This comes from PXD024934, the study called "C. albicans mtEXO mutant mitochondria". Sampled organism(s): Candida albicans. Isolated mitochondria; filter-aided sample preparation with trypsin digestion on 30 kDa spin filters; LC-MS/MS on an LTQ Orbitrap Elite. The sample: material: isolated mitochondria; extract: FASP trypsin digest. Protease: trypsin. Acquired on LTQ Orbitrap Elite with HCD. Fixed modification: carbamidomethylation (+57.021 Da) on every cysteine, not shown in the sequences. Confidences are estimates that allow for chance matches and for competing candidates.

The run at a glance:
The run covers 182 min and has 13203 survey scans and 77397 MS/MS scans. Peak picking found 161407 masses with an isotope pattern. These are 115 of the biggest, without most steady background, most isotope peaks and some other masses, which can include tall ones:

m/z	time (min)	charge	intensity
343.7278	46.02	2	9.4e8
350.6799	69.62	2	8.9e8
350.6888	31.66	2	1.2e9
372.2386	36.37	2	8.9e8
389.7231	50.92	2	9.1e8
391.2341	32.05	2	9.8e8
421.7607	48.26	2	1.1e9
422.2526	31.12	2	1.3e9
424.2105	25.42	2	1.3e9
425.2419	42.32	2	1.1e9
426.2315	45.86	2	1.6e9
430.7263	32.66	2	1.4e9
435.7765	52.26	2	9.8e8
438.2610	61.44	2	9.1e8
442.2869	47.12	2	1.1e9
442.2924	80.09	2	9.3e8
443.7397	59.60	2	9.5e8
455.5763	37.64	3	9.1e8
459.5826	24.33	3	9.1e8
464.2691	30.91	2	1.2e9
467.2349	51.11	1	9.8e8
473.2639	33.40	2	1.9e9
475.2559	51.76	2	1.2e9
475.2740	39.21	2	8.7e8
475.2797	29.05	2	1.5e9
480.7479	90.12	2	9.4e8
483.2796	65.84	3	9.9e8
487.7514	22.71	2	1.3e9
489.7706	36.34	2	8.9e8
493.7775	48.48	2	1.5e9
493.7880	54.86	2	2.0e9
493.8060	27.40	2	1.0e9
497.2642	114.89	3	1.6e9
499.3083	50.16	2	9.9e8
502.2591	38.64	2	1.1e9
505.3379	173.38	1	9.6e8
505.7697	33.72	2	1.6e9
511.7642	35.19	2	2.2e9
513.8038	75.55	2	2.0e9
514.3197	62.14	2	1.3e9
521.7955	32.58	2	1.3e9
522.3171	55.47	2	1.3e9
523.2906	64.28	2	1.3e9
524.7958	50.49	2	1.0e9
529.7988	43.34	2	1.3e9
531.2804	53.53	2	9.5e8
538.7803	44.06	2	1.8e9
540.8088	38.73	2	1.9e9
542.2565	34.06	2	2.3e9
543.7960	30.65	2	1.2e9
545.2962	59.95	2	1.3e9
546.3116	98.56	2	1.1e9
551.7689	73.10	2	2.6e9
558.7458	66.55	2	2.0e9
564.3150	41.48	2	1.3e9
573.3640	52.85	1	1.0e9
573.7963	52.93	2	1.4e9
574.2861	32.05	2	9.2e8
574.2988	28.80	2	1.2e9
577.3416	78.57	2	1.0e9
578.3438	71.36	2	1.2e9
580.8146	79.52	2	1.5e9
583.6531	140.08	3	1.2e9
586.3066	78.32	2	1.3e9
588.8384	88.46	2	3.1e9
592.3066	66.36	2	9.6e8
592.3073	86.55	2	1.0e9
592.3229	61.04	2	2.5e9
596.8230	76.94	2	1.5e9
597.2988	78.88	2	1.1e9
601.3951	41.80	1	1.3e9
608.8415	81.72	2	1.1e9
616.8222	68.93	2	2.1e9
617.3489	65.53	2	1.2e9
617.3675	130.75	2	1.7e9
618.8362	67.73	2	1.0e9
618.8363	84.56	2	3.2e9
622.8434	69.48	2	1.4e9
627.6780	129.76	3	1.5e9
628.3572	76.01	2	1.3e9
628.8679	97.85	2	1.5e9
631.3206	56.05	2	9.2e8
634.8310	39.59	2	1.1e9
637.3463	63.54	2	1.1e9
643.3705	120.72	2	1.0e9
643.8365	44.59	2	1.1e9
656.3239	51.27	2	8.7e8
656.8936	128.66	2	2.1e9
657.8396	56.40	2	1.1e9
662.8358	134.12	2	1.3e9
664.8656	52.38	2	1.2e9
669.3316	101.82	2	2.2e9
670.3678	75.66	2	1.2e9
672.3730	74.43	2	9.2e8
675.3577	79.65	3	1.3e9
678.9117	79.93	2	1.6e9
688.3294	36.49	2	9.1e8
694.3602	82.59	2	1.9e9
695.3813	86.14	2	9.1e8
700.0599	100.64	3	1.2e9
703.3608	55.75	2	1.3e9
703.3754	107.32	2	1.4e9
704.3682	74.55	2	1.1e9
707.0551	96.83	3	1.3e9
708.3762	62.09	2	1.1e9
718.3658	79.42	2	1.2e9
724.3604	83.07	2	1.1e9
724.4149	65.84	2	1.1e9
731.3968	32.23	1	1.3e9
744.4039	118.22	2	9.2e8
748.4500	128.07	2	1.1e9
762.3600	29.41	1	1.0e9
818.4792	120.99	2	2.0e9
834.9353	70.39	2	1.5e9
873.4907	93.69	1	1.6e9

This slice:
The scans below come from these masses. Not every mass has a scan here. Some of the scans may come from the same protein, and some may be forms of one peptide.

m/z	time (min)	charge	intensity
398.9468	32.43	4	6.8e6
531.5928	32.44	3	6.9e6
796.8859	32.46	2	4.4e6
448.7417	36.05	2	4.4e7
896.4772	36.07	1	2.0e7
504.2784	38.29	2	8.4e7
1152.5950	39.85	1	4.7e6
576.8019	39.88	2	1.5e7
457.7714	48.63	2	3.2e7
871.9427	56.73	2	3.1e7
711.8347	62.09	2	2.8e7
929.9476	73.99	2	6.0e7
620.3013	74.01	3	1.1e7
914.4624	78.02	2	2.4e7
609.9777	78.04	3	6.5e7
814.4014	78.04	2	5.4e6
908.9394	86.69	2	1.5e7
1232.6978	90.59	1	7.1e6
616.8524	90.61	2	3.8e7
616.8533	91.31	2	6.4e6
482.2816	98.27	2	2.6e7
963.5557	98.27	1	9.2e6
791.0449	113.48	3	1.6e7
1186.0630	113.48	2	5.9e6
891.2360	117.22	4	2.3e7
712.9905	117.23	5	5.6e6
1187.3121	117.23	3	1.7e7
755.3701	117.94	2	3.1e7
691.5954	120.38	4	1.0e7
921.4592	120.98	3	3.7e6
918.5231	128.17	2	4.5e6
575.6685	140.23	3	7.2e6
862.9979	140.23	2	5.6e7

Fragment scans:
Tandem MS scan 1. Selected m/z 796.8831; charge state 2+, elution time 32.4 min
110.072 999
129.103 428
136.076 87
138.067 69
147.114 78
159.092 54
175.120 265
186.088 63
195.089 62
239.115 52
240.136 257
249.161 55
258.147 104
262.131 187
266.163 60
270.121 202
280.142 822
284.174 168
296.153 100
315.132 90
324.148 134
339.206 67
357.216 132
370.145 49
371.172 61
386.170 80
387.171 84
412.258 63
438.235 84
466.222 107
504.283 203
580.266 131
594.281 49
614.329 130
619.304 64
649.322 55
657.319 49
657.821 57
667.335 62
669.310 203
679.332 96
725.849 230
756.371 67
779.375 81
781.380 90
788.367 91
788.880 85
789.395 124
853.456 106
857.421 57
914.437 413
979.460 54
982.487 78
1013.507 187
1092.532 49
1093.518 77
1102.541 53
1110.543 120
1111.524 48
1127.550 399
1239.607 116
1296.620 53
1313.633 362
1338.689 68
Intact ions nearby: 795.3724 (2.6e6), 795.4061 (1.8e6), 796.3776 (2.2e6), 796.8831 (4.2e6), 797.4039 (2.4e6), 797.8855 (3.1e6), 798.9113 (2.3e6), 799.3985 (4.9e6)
Assignment: AAHWNVGTHDTVER
Estimated confidence: 99%
Peaks accounted for:
immonium H	110.072
b3	280.142
y8	914.437
y10	1127.550
y11	1313.633
y1	175.120
internal VGT-H2O	240.136
y12(2+)	725.849
y4	504.283
y9	1013.507
b3-H2O	262.131
internal HW	324.148
b5	580.266
b4	466.222
internal VGT	258.147
internal HW-CO	296.153
b6	679.332
p-NH3(2+)	788.367
y6	756.371
y5	619.304
y7	857.421
y11(2+)+i	657.821
immonium W	159.092
internal TH	239.115
y11(2+)	657.319

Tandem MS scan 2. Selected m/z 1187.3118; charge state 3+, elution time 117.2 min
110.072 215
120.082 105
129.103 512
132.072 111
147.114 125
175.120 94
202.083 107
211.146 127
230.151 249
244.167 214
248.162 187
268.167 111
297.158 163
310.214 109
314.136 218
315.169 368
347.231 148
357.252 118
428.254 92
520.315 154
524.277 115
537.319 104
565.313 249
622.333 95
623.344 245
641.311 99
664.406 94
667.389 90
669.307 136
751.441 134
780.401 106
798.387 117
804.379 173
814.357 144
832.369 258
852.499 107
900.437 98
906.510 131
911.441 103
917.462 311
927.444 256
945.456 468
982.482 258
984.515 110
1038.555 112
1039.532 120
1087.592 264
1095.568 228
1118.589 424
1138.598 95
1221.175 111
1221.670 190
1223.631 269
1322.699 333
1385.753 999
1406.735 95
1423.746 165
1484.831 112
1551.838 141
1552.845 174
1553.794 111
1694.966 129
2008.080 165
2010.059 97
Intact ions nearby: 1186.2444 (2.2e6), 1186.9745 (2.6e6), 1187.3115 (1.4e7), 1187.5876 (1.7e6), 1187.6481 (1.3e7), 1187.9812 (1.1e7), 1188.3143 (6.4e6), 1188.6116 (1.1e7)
Assignment: NSILHGGTMALQVTKPESPIVPVAPDNGAFAVVTK isolated at M+1
Estimated confidence: 99%
Peaks accounted for:
y14	1385.753
y1-H2O	129.103
y11	1118.589
b3	315.169
b13	1322.699
b12	1223.631
b21(2+)	1087.592
b10	982.482
y2-H2O	230.151
b5	565.313
internal PESPIV	623.344
b11	1095.568
internal PES	314.136
immonium H	110.072
b24(2+)+i	1221.670
y2	248.162
b15+i	1552.845
b14	1423.746
y20	2008.080
b3-H2O	297.158
y3	347.231
b15	1551.838
y9	906.510
y17	1694.966
internal PI	211.146
y1	147.114
internal PESPI	524.277
y15	1484.831
b24(2+)	1221.175
internal PVA	268.167
internal PIV	310.214
b2	202.083
b8	780.401
immonium F	120.082
a5	537.319
b9	911.441
b6	622.333
y6	664.406
b4	428.254

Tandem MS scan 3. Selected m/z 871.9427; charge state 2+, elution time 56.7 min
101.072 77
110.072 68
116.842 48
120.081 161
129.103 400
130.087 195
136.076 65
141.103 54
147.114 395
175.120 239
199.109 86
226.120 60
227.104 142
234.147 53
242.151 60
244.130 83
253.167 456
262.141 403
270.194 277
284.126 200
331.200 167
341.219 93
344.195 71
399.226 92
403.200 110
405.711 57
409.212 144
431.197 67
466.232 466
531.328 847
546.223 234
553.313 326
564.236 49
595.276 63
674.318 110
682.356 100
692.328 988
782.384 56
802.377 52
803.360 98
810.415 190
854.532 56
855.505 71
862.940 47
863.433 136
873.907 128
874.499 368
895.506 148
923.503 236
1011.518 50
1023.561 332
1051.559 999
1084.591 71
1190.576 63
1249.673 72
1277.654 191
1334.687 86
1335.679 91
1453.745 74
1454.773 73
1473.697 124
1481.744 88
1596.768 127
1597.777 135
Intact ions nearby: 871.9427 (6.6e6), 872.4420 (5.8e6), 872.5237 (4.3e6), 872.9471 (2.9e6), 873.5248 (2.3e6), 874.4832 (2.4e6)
Assignment: LRPADEQLQPEGFDK
Estimated confidence: 99%
Peaks accounted for:
b9	1051.559
y6	692.328
y4	466.232
b2-NH3	253.167
y2	262.141
y1-H2O	129.103
y1	147.114
a9	1023.561
b5	553.313
b2	270.194
b8	923.503
internal PEGFD	546.223
internal PAD	284.126
y1-NH3	130.087
b11	1277.654
b7	810.415
immonium F	120.081
a8	895.506
y3	409.212
internal PE	227.104
p-NH3(2+)	863.433
b14+i	1597.777
b14	1596.768
y13	1473.697
y6-H2O	674.318
b6	682.356
y7-NH3	803.360
b12+i	1335.679
b13	1481.744
b12	1334.687
internal PE-CO	199.109
y2-H2O	244.130
immonium Q	101.072
a13	1453.745
internal PEGF	431.197
y5	595.276
y10	1190.576
internal QP	226.120
internal QL	242.151
b7(2+)	405.711
y7-H2O	802.377
p-H2O(2+)	862.940

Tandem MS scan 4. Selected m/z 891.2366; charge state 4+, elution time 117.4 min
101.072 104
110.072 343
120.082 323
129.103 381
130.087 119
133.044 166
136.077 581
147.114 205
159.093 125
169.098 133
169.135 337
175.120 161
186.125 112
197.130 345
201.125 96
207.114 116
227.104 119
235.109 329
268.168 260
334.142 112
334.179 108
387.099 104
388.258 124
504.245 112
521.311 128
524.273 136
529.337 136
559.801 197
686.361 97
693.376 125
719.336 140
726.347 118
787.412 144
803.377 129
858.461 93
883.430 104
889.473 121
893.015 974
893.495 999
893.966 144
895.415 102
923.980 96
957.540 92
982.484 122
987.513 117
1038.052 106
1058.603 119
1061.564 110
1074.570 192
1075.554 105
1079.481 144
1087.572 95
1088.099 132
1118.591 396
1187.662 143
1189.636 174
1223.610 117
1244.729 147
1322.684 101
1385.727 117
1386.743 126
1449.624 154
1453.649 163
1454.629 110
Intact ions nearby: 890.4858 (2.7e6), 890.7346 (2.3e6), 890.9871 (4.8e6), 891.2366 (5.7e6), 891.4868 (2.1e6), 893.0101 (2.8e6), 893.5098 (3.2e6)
Assignment: NSILHGGTMALQVTKPESPIVPVAPDNGAFAVVTK isolated at M+3
Estimated confidence: 90%
Peaks accounted for:
y11	1118.591
y1-H2O	129.103
immonium H	110.072
immonium F	120.082
internal PVA	268.168
y1	147.114
y11(2+)	559.801
y12	1189.636
internal PESPI	524.273
y14(2+)	693.376
b10	982.484
b17(2+)	889.473
y1-NH3	130.087
b12	1223.610
y14	1385.727
b20(2+)	1038.052
immonium Q	101.072
b13	1322.684
b18-H2O(2+)	923.980
b21(2+)	1087.572

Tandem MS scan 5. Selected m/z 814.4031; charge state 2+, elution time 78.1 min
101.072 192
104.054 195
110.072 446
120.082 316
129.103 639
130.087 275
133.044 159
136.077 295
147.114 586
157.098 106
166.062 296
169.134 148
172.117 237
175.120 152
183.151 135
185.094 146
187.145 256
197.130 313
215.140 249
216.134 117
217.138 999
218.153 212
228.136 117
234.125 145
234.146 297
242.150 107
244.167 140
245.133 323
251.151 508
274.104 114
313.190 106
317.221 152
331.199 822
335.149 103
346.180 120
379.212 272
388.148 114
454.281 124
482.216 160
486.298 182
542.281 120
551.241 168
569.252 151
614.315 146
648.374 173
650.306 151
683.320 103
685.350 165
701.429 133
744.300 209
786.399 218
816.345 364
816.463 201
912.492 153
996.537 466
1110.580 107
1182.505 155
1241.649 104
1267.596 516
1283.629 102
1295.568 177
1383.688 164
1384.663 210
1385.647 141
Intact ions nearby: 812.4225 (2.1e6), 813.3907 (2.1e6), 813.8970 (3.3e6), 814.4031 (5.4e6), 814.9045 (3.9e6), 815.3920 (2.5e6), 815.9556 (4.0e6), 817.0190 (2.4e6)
Assignment: MITGDNPLTACHVAK
Estimated confidence: 99%
Peaks accounted for:
a2	217.138
y1-H2O	129.103
y1	147.114
y9	996.537
immonium H	110.072
b2	245.133
y1-NH3	130.087
y7	786.399
y2	218.153
immonium M	104.054
y6	685.350
y13	1383.688
immonium C(cam)	133.044
y3	317.221
y5	614.315
y4	454.281
b3	346.180
internal TGDN	388.148
internal TGD	274.104
y10	1110.580

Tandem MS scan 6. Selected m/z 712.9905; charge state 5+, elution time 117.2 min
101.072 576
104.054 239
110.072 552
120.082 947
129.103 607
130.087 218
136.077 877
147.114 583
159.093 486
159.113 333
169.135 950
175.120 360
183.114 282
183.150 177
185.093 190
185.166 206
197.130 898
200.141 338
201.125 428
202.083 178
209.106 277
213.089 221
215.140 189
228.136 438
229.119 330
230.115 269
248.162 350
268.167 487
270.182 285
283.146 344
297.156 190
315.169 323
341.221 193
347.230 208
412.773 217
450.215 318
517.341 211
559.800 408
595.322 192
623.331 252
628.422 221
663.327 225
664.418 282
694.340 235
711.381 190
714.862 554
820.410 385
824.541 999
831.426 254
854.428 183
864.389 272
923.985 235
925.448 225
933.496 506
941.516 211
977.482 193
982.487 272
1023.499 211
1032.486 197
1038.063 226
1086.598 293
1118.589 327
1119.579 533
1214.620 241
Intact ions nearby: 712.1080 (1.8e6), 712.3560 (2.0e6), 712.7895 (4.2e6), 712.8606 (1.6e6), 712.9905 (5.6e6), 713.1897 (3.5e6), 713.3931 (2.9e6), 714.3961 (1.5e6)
Assignment: NSILHGGTMALQVTKPESPIVPVAPDNGAFAVVTK isolated at M+2
Estimated confidence: 90%
Peaks accounted for:
immonium F	120.082
y1-H2O	129.103
y1	147.114
immonium Q	101.072
immonium H	110.072
internal PVA	268.167
y11(2+)	559.800
y2	248.162
y11	1118.589
b3	315.169
internal AVV	270.182
y6	664.418
b10	982.487
immonium M	104.054
b18-H2O(2+)	923.985
b20(2+)	1038.063
y1-NH3	130.087
y5	517.341
y3	347.230
internal LQV	341.221
y12(2+)	595.322
b3-H2O	297.156
y4-NH3(2+)	215.140
b2	202.083

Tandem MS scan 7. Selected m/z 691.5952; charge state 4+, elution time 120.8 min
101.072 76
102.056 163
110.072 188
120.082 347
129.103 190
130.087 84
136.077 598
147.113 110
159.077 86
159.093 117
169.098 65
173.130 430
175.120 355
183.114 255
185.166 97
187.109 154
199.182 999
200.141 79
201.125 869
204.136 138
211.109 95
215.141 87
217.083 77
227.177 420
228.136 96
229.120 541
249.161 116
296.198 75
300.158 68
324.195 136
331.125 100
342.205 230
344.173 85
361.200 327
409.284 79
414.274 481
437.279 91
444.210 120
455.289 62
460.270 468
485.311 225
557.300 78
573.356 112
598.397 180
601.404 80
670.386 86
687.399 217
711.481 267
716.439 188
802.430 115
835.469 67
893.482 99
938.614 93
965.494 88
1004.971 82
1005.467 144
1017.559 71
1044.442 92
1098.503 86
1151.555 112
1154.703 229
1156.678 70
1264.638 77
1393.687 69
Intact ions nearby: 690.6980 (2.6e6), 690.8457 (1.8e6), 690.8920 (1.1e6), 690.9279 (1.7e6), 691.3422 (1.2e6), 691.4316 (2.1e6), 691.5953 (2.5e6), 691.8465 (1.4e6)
Assignment: EVLILDAPEDHHEIGEYDNLVWR isolated at M+1
Estimated confidence: 99%
Peaks accounted for:
internal LI-CO	199.182
a2	201.125
immonium Y	136.077
b2	229.120
y3	460.270
internal LI	227.177
y1	175.120
y2	361.200
b3	342.205
y5	687.399
immonium H	110.072
a1	102.056
y16(2+)+i	1005.467
b3-H2O	324.195
immonium W	159.093
y6	802.430
y4	573.356
y9	1151.555
internal NL	228.136
b2-H2O	211.109
b4-H2O	437.279
y7	965.494
y2-NH3	344.173
y16(2+)	1004.971
internal NL-CO	200.141
y10	1264.638
y11	1393.687
internal LDA	300.158
internal AP	169.098
b4	455.289

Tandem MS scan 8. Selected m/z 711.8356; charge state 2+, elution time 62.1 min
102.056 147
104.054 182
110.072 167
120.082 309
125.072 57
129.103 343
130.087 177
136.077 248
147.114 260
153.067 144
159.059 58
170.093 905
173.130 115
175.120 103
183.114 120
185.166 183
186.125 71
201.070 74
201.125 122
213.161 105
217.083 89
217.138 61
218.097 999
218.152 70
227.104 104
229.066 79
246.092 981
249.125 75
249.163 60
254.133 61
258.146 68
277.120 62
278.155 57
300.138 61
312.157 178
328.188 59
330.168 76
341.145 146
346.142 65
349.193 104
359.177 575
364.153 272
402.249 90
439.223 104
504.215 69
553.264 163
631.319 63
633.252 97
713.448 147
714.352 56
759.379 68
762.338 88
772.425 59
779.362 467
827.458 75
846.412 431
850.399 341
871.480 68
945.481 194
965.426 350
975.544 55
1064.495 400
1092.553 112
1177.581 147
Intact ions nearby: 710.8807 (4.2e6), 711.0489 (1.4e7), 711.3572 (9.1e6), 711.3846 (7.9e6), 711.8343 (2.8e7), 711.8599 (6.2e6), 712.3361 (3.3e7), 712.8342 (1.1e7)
Assignment: NMIVDAPENYEK
Estimated confidence: 99%
Peaks accounted for:
a2	218.097
b2	246.092
b3	359.177
y6	779.362
y9	1064.495
y8	965.426
y1-H2O	129.103
y7	850.399
y1	147.114
immonium Y	136.077
internal IV-CO	185.166
immonium M	104.054
y1-NH3	130.087
y4	553.264
y10	1177.581
immonium E	102.056
internal PEN	341.145
internal IV	213.161
y3	439.223
internal PE	227.104
internal PENYE	633.252
y6-NH3	762.338
b2-NH3	229.066
internal PENY	504.215
y2-H2O	258.146
internal IVD	328.188

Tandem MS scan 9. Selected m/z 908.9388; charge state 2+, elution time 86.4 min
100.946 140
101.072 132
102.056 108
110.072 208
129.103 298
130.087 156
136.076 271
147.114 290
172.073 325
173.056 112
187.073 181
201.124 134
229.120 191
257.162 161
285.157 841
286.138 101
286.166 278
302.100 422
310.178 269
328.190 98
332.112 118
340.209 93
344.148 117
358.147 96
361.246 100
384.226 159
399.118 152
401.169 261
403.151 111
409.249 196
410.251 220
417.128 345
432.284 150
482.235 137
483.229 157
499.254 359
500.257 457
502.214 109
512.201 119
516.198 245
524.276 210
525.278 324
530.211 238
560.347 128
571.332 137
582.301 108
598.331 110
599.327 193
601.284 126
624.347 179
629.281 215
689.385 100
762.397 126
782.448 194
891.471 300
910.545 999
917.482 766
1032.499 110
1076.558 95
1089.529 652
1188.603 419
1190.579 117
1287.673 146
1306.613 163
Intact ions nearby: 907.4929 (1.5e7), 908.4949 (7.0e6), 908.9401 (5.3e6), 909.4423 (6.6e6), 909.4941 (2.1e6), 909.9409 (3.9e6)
Assignment: LDDGEVVGDPMEQATLK
Estimated confidence: 99%
Peaks accounted for:
y8	917.482
y10	1089.529
internal DGE	302.100
y11	1188.603
internal DDGE	417.128
y1-H2O	129.103
y1	147.114
internal EVV-H2O	310.178
b4	401.169
b5	530.211
b6	629.281
b2	229.120
y1-NH3	130.087
y4	432.284
y12	1287.673
a2	201.124
immonium Q	101.072
y5	560.347
a6	601.284
b5-H2O	512.201
b3	344.148
y9	1032.499
a5	502.214
immonium E	102.056
y6	689.385
y3	361.246
internal EVV	328.190
internal PME	358.147

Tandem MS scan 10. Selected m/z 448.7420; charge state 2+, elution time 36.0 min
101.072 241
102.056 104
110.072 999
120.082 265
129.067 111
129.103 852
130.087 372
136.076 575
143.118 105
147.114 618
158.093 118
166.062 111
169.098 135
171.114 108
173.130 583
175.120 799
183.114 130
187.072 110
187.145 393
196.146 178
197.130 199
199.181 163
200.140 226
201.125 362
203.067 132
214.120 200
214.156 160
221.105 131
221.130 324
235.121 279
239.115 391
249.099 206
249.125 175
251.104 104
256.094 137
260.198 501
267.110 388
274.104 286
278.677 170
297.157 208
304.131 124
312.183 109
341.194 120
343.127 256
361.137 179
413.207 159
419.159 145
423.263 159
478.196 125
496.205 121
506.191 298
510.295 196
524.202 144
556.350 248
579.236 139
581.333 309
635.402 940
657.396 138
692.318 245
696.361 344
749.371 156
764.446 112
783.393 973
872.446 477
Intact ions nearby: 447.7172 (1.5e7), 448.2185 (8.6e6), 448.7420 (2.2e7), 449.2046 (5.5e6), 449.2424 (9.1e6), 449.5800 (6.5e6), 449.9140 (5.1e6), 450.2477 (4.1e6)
Assignment: ISDASYIK
Estimated confidence: 99%
Peaks accounted for:
y7	783.393
y1-H2O	129.103
y1	147.114
a2	173.130
immonium Y	136.076
y2	260.198
y1-NH3	130.087
b2	201.125
y6	696.361
y5	581.333
internal SDA	274.104
y4	510.295
internal SDAS	361.137
y3	423.263
internal SDA-H2O	256.094
b2-H2O	183.114

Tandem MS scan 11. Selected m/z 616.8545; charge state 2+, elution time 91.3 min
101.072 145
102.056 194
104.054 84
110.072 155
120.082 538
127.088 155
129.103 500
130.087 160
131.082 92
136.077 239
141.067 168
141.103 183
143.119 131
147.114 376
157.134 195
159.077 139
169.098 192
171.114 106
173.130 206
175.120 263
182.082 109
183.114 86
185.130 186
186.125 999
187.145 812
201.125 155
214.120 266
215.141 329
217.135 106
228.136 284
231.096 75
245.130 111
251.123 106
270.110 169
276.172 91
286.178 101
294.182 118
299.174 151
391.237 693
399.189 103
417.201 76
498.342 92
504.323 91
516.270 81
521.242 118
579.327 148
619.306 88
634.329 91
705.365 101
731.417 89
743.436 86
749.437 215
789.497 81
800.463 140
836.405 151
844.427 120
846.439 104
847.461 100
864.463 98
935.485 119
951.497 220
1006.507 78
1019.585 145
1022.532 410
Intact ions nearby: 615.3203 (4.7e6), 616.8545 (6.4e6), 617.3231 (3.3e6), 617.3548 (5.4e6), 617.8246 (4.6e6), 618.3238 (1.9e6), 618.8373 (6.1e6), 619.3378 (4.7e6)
Assignment: NVTESVVIPFK
Estimated confidence: 90%
Peaks accounted for:
a2	186.125
y3	391.237
immonium F	120.082
y1-H2O	129.103
y1	147.114
b2	214.120
immonium E	102.056
y1-NH3	130.087
y9	1019.585
y2	294.182
internal SVV	286.178
y4	504.323
y2-H2O	276.172
y7	789.497
internal VTES	417.201

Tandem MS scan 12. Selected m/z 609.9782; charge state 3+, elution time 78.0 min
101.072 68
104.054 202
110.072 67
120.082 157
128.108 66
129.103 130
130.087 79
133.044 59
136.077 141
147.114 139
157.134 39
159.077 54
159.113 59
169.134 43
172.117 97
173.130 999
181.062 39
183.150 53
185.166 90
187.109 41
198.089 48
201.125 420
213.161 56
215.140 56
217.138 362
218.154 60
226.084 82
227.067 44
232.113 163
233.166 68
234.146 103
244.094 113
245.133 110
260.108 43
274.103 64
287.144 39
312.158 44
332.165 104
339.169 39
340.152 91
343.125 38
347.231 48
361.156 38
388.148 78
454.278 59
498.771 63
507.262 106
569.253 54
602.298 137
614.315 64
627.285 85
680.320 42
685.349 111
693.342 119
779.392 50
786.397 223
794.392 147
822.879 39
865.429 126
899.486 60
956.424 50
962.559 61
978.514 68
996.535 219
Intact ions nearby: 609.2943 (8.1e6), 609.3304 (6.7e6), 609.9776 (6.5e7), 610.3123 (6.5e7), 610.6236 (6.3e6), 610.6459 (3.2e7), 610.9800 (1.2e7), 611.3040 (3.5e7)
Relative to scan 5, this peptide measures about 200.12 Da heavier. The two peak together, so the shorter may have broken off the longer in the ion source. The peaks in common include scan 5's y1, y2, y4, y5, y6, y7 and y9.
Assignment: SIMITGDNPLTACHVAK
Estimated confidence: 99%
Peaks accounted for:
a2	173.130
b2	201.125
internal IM-CO	217.138
y7	786.397
y9	996.535
immonium M	104.054
y1	147.114
y1-H2O	129.103
y6	685.349
internal IM	245.133
b3	332.165
y1-NH3	130.087
internal TGDN	388.148
immonium H	110.072
internal TGD	274.103
y5	614.315
y9(2+)	498.771
y8	899.486
y2	218.154
immonium C(cam)	133.044
y3(2+)	159.113
y4	454.278
internal IT	215.140
internal TG	159.077
internal PLTACH	680.320

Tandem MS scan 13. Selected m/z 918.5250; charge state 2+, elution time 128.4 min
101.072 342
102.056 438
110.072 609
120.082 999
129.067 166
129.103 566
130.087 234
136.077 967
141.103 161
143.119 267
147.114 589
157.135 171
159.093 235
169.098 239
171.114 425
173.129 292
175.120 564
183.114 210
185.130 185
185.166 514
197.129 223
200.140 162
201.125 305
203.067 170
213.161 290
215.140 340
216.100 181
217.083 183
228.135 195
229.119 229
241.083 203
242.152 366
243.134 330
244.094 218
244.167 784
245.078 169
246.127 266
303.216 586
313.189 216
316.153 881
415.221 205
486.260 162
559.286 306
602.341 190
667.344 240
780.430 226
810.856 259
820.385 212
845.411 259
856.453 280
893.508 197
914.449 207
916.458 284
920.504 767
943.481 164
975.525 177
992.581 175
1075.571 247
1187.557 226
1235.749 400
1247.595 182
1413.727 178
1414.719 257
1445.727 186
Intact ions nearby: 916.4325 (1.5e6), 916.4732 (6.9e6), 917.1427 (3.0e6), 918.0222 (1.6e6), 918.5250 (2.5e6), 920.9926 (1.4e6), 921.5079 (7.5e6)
Assignment: SDLVANPAIQGAELLVPK isolated at M+1
Estimated confidence: 80%
Peaks accounted for:
b3	316.153
y2	244.167
y1	147.114
y1-H2O	129.103
immonium E	102.056
y12	1235.749
immonium Q	101.072
y1-NH3	130.087
b4	415.221
b2	203.067
b5	486.260

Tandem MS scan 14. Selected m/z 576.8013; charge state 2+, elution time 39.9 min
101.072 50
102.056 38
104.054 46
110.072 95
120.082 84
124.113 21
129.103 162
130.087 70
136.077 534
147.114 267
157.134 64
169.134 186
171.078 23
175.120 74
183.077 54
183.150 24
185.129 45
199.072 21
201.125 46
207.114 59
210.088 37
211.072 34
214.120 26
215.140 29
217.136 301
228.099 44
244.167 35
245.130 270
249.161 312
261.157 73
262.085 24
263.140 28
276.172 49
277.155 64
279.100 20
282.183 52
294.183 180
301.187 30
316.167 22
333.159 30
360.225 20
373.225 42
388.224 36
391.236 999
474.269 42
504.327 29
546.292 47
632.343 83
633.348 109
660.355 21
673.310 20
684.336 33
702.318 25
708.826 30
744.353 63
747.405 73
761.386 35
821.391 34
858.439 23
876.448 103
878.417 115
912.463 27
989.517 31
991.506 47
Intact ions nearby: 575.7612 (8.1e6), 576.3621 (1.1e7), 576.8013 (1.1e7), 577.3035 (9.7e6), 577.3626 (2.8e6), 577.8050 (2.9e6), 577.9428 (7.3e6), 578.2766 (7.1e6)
Assignment: YLESSVNVNK
Estimated confidence: 99%
Peaks accounted for:
immonium Y	136.077
a2	249.161
y1	147.114
y1-H2O	129.103
y8	876.448
y7	747.405
y2	261.157
y1-NH3	130.087
b2	277.155
y4	474.269
immonium E	102.056
y9	989.517
y8-H2O	858.439
y3	360.225

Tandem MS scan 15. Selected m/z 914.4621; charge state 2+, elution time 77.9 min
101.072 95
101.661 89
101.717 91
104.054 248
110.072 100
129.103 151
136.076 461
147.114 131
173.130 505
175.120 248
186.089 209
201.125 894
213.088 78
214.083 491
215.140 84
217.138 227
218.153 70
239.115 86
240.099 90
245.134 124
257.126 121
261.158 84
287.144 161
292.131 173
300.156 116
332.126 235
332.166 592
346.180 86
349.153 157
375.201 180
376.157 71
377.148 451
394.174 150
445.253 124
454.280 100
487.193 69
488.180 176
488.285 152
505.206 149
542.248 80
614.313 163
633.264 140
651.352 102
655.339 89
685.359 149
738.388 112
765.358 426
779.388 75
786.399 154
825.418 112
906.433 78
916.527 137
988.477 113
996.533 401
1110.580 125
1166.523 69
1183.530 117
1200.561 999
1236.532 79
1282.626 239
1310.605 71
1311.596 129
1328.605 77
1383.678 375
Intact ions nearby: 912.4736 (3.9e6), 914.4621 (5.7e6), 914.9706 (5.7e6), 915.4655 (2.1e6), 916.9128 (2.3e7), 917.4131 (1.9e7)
Same neutral mass as scan 12, in a different charge state and at about the same time. The peaks in common include that scan's b2, b3, y1, y2, y4, y5, y7 and y9.
Assignment: SIMITGDNPLTACHVAK
Estimated confidence: 99%
Peaks accounted for:
b2	201.125
b3	332.166
a2	173.130
y9	996.533
y13	1383.678
immonium M	104.054
y12	1282.626
y5	614.313
y7	786.399
y1-H2O	129.103
y1	147.114
y10	1110.580
b4	445.253
immonium H	110.072
y4	454.280
internal MIT	346.180
y2	218.153

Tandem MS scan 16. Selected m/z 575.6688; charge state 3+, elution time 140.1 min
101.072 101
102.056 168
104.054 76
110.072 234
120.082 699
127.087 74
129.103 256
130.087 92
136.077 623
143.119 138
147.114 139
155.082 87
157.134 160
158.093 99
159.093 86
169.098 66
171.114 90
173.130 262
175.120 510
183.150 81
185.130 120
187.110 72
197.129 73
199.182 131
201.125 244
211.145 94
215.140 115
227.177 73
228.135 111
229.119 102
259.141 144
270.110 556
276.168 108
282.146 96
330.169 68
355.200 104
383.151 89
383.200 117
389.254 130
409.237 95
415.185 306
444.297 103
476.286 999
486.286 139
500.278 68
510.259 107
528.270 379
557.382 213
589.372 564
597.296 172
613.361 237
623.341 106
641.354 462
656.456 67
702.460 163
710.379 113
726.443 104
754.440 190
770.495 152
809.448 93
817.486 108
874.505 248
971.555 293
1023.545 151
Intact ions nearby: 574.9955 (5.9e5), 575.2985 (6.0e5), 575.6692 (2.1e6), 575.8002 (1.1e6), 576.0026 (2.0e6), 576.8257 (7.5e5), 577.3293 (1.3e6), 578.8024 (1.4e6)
Assignment: IPTTDLLPGDLISITR
Estimated confidence: 99%
Peaks accounted for:
y4	476.286
y5	589.372
internal PGD	270.110
y1	175.120
b6	641.354
b5	528.270
internal PTTD	415.185
y9	971.555
internal IS-CO	173.130
y8	874.505
internal IS	201.125
a6	613.361
b7	754.440
y6	702.460
b10	1023.545
y2-NH3	259.141
y9(2+)	486.286
internal LL-CO	199.182
y3	389.254
internal IT	215.140
y7	817.486
y2	276.168
b5-H2O	510.259
b6-H2O	623.341
a7	726.443
internal DL	229.119
y1-NH3	158.093
b2	211.145
internal PG	155.082
a2	183.150
internal PG-CO	127.087
internal IT-H2O	197.129
internal LL	227.177
internal TDL	330.169
a5	500.278

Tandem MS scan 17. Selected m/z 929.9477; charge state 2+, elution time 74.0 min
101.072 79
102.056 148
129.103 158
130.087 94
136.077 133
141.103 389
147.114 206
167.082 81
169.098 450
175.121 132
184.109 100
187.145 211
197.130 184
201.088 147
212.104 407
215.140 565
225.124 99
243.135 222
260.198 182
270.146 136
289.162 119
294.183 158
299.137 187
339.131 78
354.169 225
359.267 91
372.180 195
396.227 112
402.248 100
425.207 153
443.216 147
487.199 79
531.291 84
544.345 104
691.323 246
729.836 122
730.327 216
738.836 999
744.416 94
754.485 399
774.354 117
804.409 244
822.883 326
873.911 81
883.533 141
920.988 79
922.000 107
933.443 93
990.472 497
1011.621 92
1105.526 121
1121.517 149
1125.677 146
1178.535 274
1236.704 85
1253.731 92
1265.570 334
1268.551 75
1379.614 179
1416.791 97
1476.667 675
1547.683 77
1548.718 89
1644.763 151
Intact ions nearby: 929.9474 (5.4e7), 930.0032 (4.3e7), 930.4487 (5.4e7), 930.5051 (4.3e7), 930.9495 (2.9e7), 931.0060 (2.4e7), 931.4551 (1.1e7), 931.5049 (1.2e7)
Assignment: ITPAPNSGMGEICEINR
Estimated confidence: 99%
Peaks accounted for:
y13(2+)	738.836
y13	1476.667
b2	215.140
y8	990.472
internal PA	169.098
internal PN	212.104
internal PA-CO	141.103
y11	1265.570
y15(2+)	822.883
y10	1178.535
y5	691.323
y6	804.409
internal EI	243.135
y13-NH3(2+)	730.327
a2	187.145
internal PNS	299.137
b2-H2O	197.130
y12	1379.614
b3-H2O	294.183
y15	1644.763
y9	1121.517
immonium E	102.056
internal TPA	270.146
y1	175.121
y13-H2O(2+)	729.836
y2	289.162
y14(2+)	774.354
y3	402.248
internal PN-CO	184.109
internal EI-H2O	225.124
y7	933.443
y4	531.291
internal PNSGM	487.199

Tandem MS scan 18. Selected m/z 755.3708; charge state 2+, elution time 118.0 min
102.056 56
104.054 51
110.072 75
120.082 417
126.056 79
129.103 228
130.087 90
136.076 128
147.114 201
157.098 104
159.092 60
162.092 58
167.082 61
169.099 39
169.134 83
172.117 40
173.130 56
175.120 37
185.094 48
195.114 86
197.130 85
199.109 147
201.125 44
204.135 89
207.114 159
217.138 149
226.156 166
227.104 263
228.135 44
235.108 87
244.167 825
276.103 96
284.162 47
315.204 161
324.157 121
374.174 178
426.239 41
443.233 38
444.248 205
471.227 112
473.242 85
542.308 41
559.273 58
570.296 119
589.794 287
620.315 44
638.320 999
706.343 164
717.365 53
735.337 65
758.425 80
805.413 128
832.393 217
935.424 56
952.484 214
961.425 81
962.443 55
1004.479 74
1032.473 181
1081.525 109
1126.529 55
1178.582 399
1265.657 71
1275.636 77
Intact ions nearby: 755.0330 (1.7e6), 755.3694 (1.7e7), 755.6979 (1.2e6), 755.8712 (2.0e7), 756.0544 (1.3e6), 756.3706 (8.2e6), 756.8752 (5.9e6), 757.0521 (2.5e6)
Assignment: FSPPEFVFDEAPK
Estimated confidence: 99%
Peaks accounted for:
y11(2+)	638.320
y2	244.167
immonium F	120.082
y10	1178.582
y10(2+)	589.794
internal PE	227.104
y1-H2O	129.103
y8	952.484
y4	444.248
y1	147.114
internal PEF	374.174
y2-H2O	226.156
y6	706.343
y3	315.204
a2	207.114
internal PE-CO	199.109
y7	805.413
internal PPE	324.157
internal PPEFV	570.296
internal PPEF	471.227
y9	1081.525
internal SP-CO	157.098
y1-NH3	130.087
b2	235.108
internal PP	195.114
internal PEFV	473.242
y11	1275.636
internal PEFVFD	735.337
internal SP-H2O	167.082
y5	559.273
immonium E	102.056
internal PPEFVF	717.365
internal SP	185.094
internal PEFVF	620.315
y4-H2O	426.239
internal AP	169.099

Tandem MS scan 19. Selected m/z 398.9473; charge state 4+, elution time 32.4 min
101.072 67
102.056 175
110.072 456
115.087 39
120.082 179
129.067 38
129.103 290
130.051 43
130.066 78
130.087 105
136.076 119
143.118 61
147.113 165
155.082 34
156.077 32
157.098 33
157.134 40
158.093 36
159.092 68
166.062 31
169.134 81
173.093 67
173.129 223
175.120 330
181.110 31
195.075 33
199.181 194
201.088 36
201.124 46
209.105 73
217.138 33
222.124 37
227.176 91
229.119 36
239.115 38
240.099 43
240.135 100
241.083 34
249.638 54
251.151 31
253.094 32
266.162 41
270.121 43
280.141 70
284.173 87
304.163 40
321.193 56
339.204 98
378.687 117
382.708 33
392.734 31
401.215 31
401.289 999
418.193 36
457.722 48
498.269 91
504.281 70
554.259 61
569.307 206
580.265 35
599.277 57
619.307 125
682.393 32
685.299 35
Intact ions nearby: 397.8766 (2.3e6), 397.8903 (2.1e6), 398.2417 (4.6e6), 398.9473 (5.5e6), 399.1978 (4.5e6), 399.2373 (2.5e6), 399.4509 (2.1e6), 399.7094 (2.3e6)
The same neutral mass as scan 1, at another charge and at about the same time. Shared peaks include scan 1's b3, b5, y1, y4 and y5.
Assignment: AAHWNVGTHDTVER
Estimated confidence: 99%
Peaks accounted for:
immonium H	110.072
y1	175.120
immonium E	102.056
y5	619.307
y6(2+)	378.687
y4	504.281
b3	280.141
immonium W	159.092
y8(2+)	457.722
y2	304.163
a2	115.087
y1-NH3	158.093
b5	580.265

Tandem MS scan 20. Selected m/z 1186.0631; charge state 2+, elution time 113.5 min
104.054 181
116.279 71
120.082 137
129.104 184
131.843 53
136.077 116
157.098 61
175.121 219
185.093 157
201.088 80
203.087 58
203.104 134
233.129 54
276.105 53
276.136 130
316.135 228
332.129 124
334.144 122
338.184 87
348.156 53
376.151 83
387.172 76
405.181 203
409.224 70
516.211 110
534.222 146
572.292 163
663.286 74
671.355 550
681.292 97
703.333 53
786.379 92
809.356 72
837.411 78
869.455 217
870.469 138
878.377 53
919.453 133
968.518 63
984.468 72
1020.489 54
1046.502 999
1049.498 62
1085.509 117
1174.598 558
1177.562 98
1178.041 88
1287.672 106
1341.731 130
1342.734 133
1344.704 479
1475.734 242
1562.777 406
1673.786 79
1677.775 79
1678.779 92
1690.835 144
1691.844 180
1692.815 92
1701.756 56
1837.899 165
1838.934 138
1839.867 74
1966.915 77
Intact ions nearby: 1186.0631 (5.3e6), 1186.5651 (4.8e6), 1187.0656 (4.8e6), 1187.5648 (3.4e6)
Assignment: TTMAEFQSMGIKPYDVYAYR
Estimated confidence: 99%
Peaks accounted for:
y8	1046.502
y9	1174.598
y5	671.355
y11	1344.704
y13	1562.777
y12	1475.734
b3-H2O	316.135
y1	175.121
b4	405.181
immonium M	104.054
y14+i	1691.844
y15	1837.899
y4	572.292
b2-H2O	185.093
b5	534.222
y14	1690.835
immonium F	120.082
b2	203.104
y15(2+)	919.453
internal FQ	276.136
internal MAE	332.129
b3	334.144
immonium Y	136.077
b5-H2O	516.211
y10	1287.672
p-NH3(2+)	1177.562
b6	681.292
y6	786.379
y2	338.184
internal PYD	376.151
internal AE	201.088
y14-NH3	1673.786
y14-NH3(2+)	837.411
y16	1966.915
b4-H2O	387.172
b6-H2O	663.286
b7	809.356
y3	409.224
internal MA	203.087
b8-H2O	878.377
internal SMG	276.105
b13-NH3(2+)	703.333
internal AEF	348.156

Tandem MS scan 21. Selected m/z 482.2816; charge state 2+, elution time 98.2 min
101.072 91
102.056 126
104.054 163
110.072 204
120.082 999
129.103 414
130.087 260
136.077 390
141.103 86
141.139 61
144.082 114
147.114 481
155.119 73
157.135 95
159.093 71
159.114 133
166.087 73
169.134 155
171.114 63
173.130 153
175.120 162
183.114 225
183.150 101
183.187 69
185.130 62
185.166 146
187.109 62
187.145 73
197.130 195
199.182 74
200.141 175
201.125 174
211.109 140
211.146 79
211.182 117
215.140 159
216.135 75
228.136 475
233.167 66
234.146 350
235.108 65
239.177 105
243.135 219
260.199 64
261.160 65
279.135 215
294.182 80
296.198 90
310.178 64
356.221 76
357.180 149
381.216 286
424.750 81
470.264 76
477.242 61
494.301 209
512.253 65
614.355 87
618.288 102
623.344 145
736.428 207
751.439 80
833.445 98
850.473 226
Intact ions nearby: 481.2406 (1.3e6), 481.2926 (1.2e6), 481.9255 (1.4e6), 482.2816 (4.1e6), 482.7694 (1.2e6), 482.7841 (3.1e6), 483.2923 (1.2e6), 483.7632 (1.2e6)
Assignment: INLELFSK
Estimated confidence: 99%
Peaks accounted for:
immonium F	120.082
y1	147.114
b2	228.136
y1-H2O	129.103
y2	234.146
y3	381.216
y1-NH3	130.087
y7	850.473
internal LE	243.135
y4	494.301
y6	736.428
a2	200.141
internal LE-CO	215.140
internal NLE	357.180
y5	623.344
b2-NH3	211.109
immonium E	102.056
y7-NH3	833.445
internal LEL	356.221
b4	470.264
y2-H2O	216.135
internal LF-CO	233.167
internal LF	261.160
internal FS	235.108

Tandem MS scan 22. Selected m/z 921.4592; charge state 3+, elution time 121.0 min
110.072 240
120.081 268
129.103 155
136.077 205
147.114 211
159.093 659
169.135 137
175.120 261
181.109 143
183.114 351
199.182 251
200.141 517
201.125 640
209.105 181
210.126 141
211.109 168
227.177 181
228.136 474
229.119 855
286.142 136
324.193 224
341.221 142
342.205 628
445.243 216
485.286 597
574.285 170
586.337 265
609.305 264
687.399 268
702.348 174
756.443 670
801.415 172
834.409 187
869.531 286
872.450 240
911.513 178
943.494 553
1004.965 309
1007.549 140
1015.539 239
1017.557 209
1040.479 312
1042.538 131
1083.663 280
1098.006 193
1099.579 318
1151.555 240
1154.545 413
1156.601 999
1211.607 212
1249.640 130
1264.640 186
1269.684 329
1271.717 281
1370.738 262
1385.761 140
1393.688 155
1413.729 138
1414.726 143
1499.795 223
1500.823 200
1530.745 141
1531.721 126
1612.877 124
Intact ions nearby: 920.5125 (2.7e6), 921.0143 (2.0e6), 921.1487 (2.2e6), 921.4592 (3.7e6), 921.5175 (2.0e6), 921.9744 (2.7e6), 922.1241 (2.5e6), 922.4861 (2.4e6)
Assignment: EVLILDAPEDHHEIGEYDNLVWR
Estimated confidence: 99%
Peaks accounted for:
b2	229.119
immonium W	159.093
a2	201.125
b3	342.205
y19(2+)	1154.545
y17(2+)	1040.479
y16(2+)	1004.965
y5	687.399
y1	175.120
y9	1151.555
immonium H	110.072
b3-H2O	324.193
immonium Y	136.077
y18(2+)	1098.006
y13(2+)	834.409
y10	1264.640
b2-H2O	211.109
y11	1393.688
y12	1530.745
Probable second peptide in the scan: QVINNGMTLLGLTPVNR [z=2] - b2 228.136, b3 341.221, y4 485.286, y5 586.337, y7 756.443, y8 869.531, y10 1083.663, y12 1271.717, y13 1385.761

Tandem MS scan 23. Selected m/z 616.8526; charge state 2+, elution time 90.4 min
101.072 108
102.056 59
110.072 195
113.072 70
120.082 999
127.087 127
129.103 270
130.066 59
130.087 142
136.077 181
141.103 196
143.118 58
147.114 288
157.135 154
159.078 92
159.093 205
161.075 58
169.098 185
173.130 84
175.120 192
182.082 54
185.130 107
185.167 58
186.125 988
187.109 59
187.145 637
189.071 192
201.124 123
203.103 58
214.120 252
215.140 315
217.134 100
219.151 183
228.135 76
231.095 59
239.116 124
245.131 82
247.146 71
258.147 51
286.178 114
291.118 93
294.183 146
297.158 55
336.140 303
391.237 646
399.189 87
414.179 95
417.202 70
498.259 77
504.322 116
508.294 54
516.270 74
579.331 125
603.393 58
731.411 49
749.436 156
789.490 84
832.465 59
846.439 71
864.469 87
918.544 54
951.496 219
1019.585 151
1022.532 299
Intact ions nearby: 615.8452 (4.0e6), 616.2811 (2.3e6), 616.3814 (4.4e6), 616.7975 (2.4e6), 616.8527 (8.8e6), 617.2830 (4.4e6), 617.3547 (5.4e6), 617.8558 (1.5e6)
Same precursor as scan 11. Shared peaks include that scan's b2, y1, y2, y3, y4, y7 and y9.
Assignment: NVTESVVIPFK
Estimated confidence: 99%
Peaks accounted for:
immonium F	120.082
a2	186.125
y3	391.237
y1	147.114
y1-H2O	129.103
b2	214.120
y9	1019.585
y2	294.183
y1-NH3	130.087
y4	504.322
internal SVV	286.178
y7	789.490
internal VTES	417.202
immonium E	102.056
y5	603.393
b3-H2O	297.158
y8	918.544

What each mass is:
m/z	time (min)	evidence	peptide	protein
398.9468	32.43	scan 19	AAHWNVGTHDTVER	SPF1
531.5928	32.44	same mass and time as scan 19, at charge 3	AAHWNVGTHDTVER	SPF1
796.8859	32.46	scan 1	AAHWNVGTHDTVER	SPF1
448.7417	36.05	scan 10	ISDASYIK	SPF1
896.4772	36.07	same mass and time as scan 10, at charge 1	ISDASYIK	SPF1
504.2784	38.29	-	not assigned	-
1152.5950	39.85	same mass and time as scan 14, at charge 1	YLESSVNVNK	SPF1
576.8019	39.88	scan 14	YLESSVNVNK	SPF1
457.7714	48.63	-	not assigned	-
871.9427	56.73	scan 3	LRPADEQLQPEGFDK	SPF1
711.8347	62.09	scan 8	NMIVDAPENYEK	SPF1
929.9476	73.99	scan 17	ITPAPNSGMGEICEINR	SPF1
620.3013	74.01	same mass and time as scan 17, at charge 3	ITPAPNSGMGEICEINR	SPF1
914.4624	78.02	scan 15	SIMITGDNPLTACHVAK	SPF1
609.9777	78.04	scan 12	SIMITGDNPLTACHVAK	SPF1
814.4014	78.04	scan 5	MITGDNPLTACHVAK	SPF1
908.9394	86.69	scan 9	LDDGEVVGDPMEQATLK	SPF1
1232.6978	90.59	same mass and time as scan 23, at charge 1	NVTESVVIPFK	SPF1
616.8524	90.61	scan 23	NVTESVVIPFK	SPF1
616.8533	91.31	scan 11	NVTESVVIPFK	SPF1
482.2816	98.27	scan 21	INLELFSK	SPF1
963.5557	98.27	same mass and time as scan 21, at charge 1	INLELFSK	SPF1
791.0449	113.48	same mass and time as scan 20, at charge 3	TTMAEFQSMGIKPYDVYAYR	SPF1
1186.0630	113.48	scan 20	TTMAEFQSMGIKPYDVYAYR	SPF1
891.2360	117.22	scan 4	NSILHGGTMALQVTKPESPIVPVAPDNGAFAVVTK isolated at M+3	SPF1
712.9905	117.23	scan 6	NSILHGGTMALQVTKPESPIVPVAPDNGAFAVVTK isolated at M+2	SPF1
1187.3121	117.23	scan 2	NSILHGGTMALQVTKPESPIVPVAPDNGAFAVVTK isolated at M+1	SPF1
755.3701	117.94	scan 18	FSPPEFVFDEAPK	SPF1
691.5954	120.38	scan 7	EVLILDAPEDHHEIGEYDNLVWR isolated at M+1	SPF1
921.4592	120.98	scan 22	EVLILDAPEDHHEIGEYDNLVWR	SPF1
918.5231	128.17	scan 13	SDLVANPAIQGAELLVPK isolated at M+1 (uncertain)	SPF1, if the peptide is right
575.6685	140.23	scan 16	IPTTDLLPGDLISITR	SPF1
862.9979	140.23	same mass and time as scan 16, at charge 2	IPTTDLLPGDLISITR	SPF1

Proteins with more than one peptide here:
- Scans 1, 2, 3, 4, 5, 6, 7, 8, 9, 10, 11, 12, 14, 15, 16, 17, 18, 19, 20, 21, 22 and 23: 16 peptides of Ion-transporting P-type ATPase (SPF1, Q59Q34). These scans cover residues 91-115, 143-155, 240-259, 266-281, 320-369, 534-564, 617-628, 647-656, 696-712, 720-753 and 758-765 of its 1223 residues. Scan 13 may belong here too.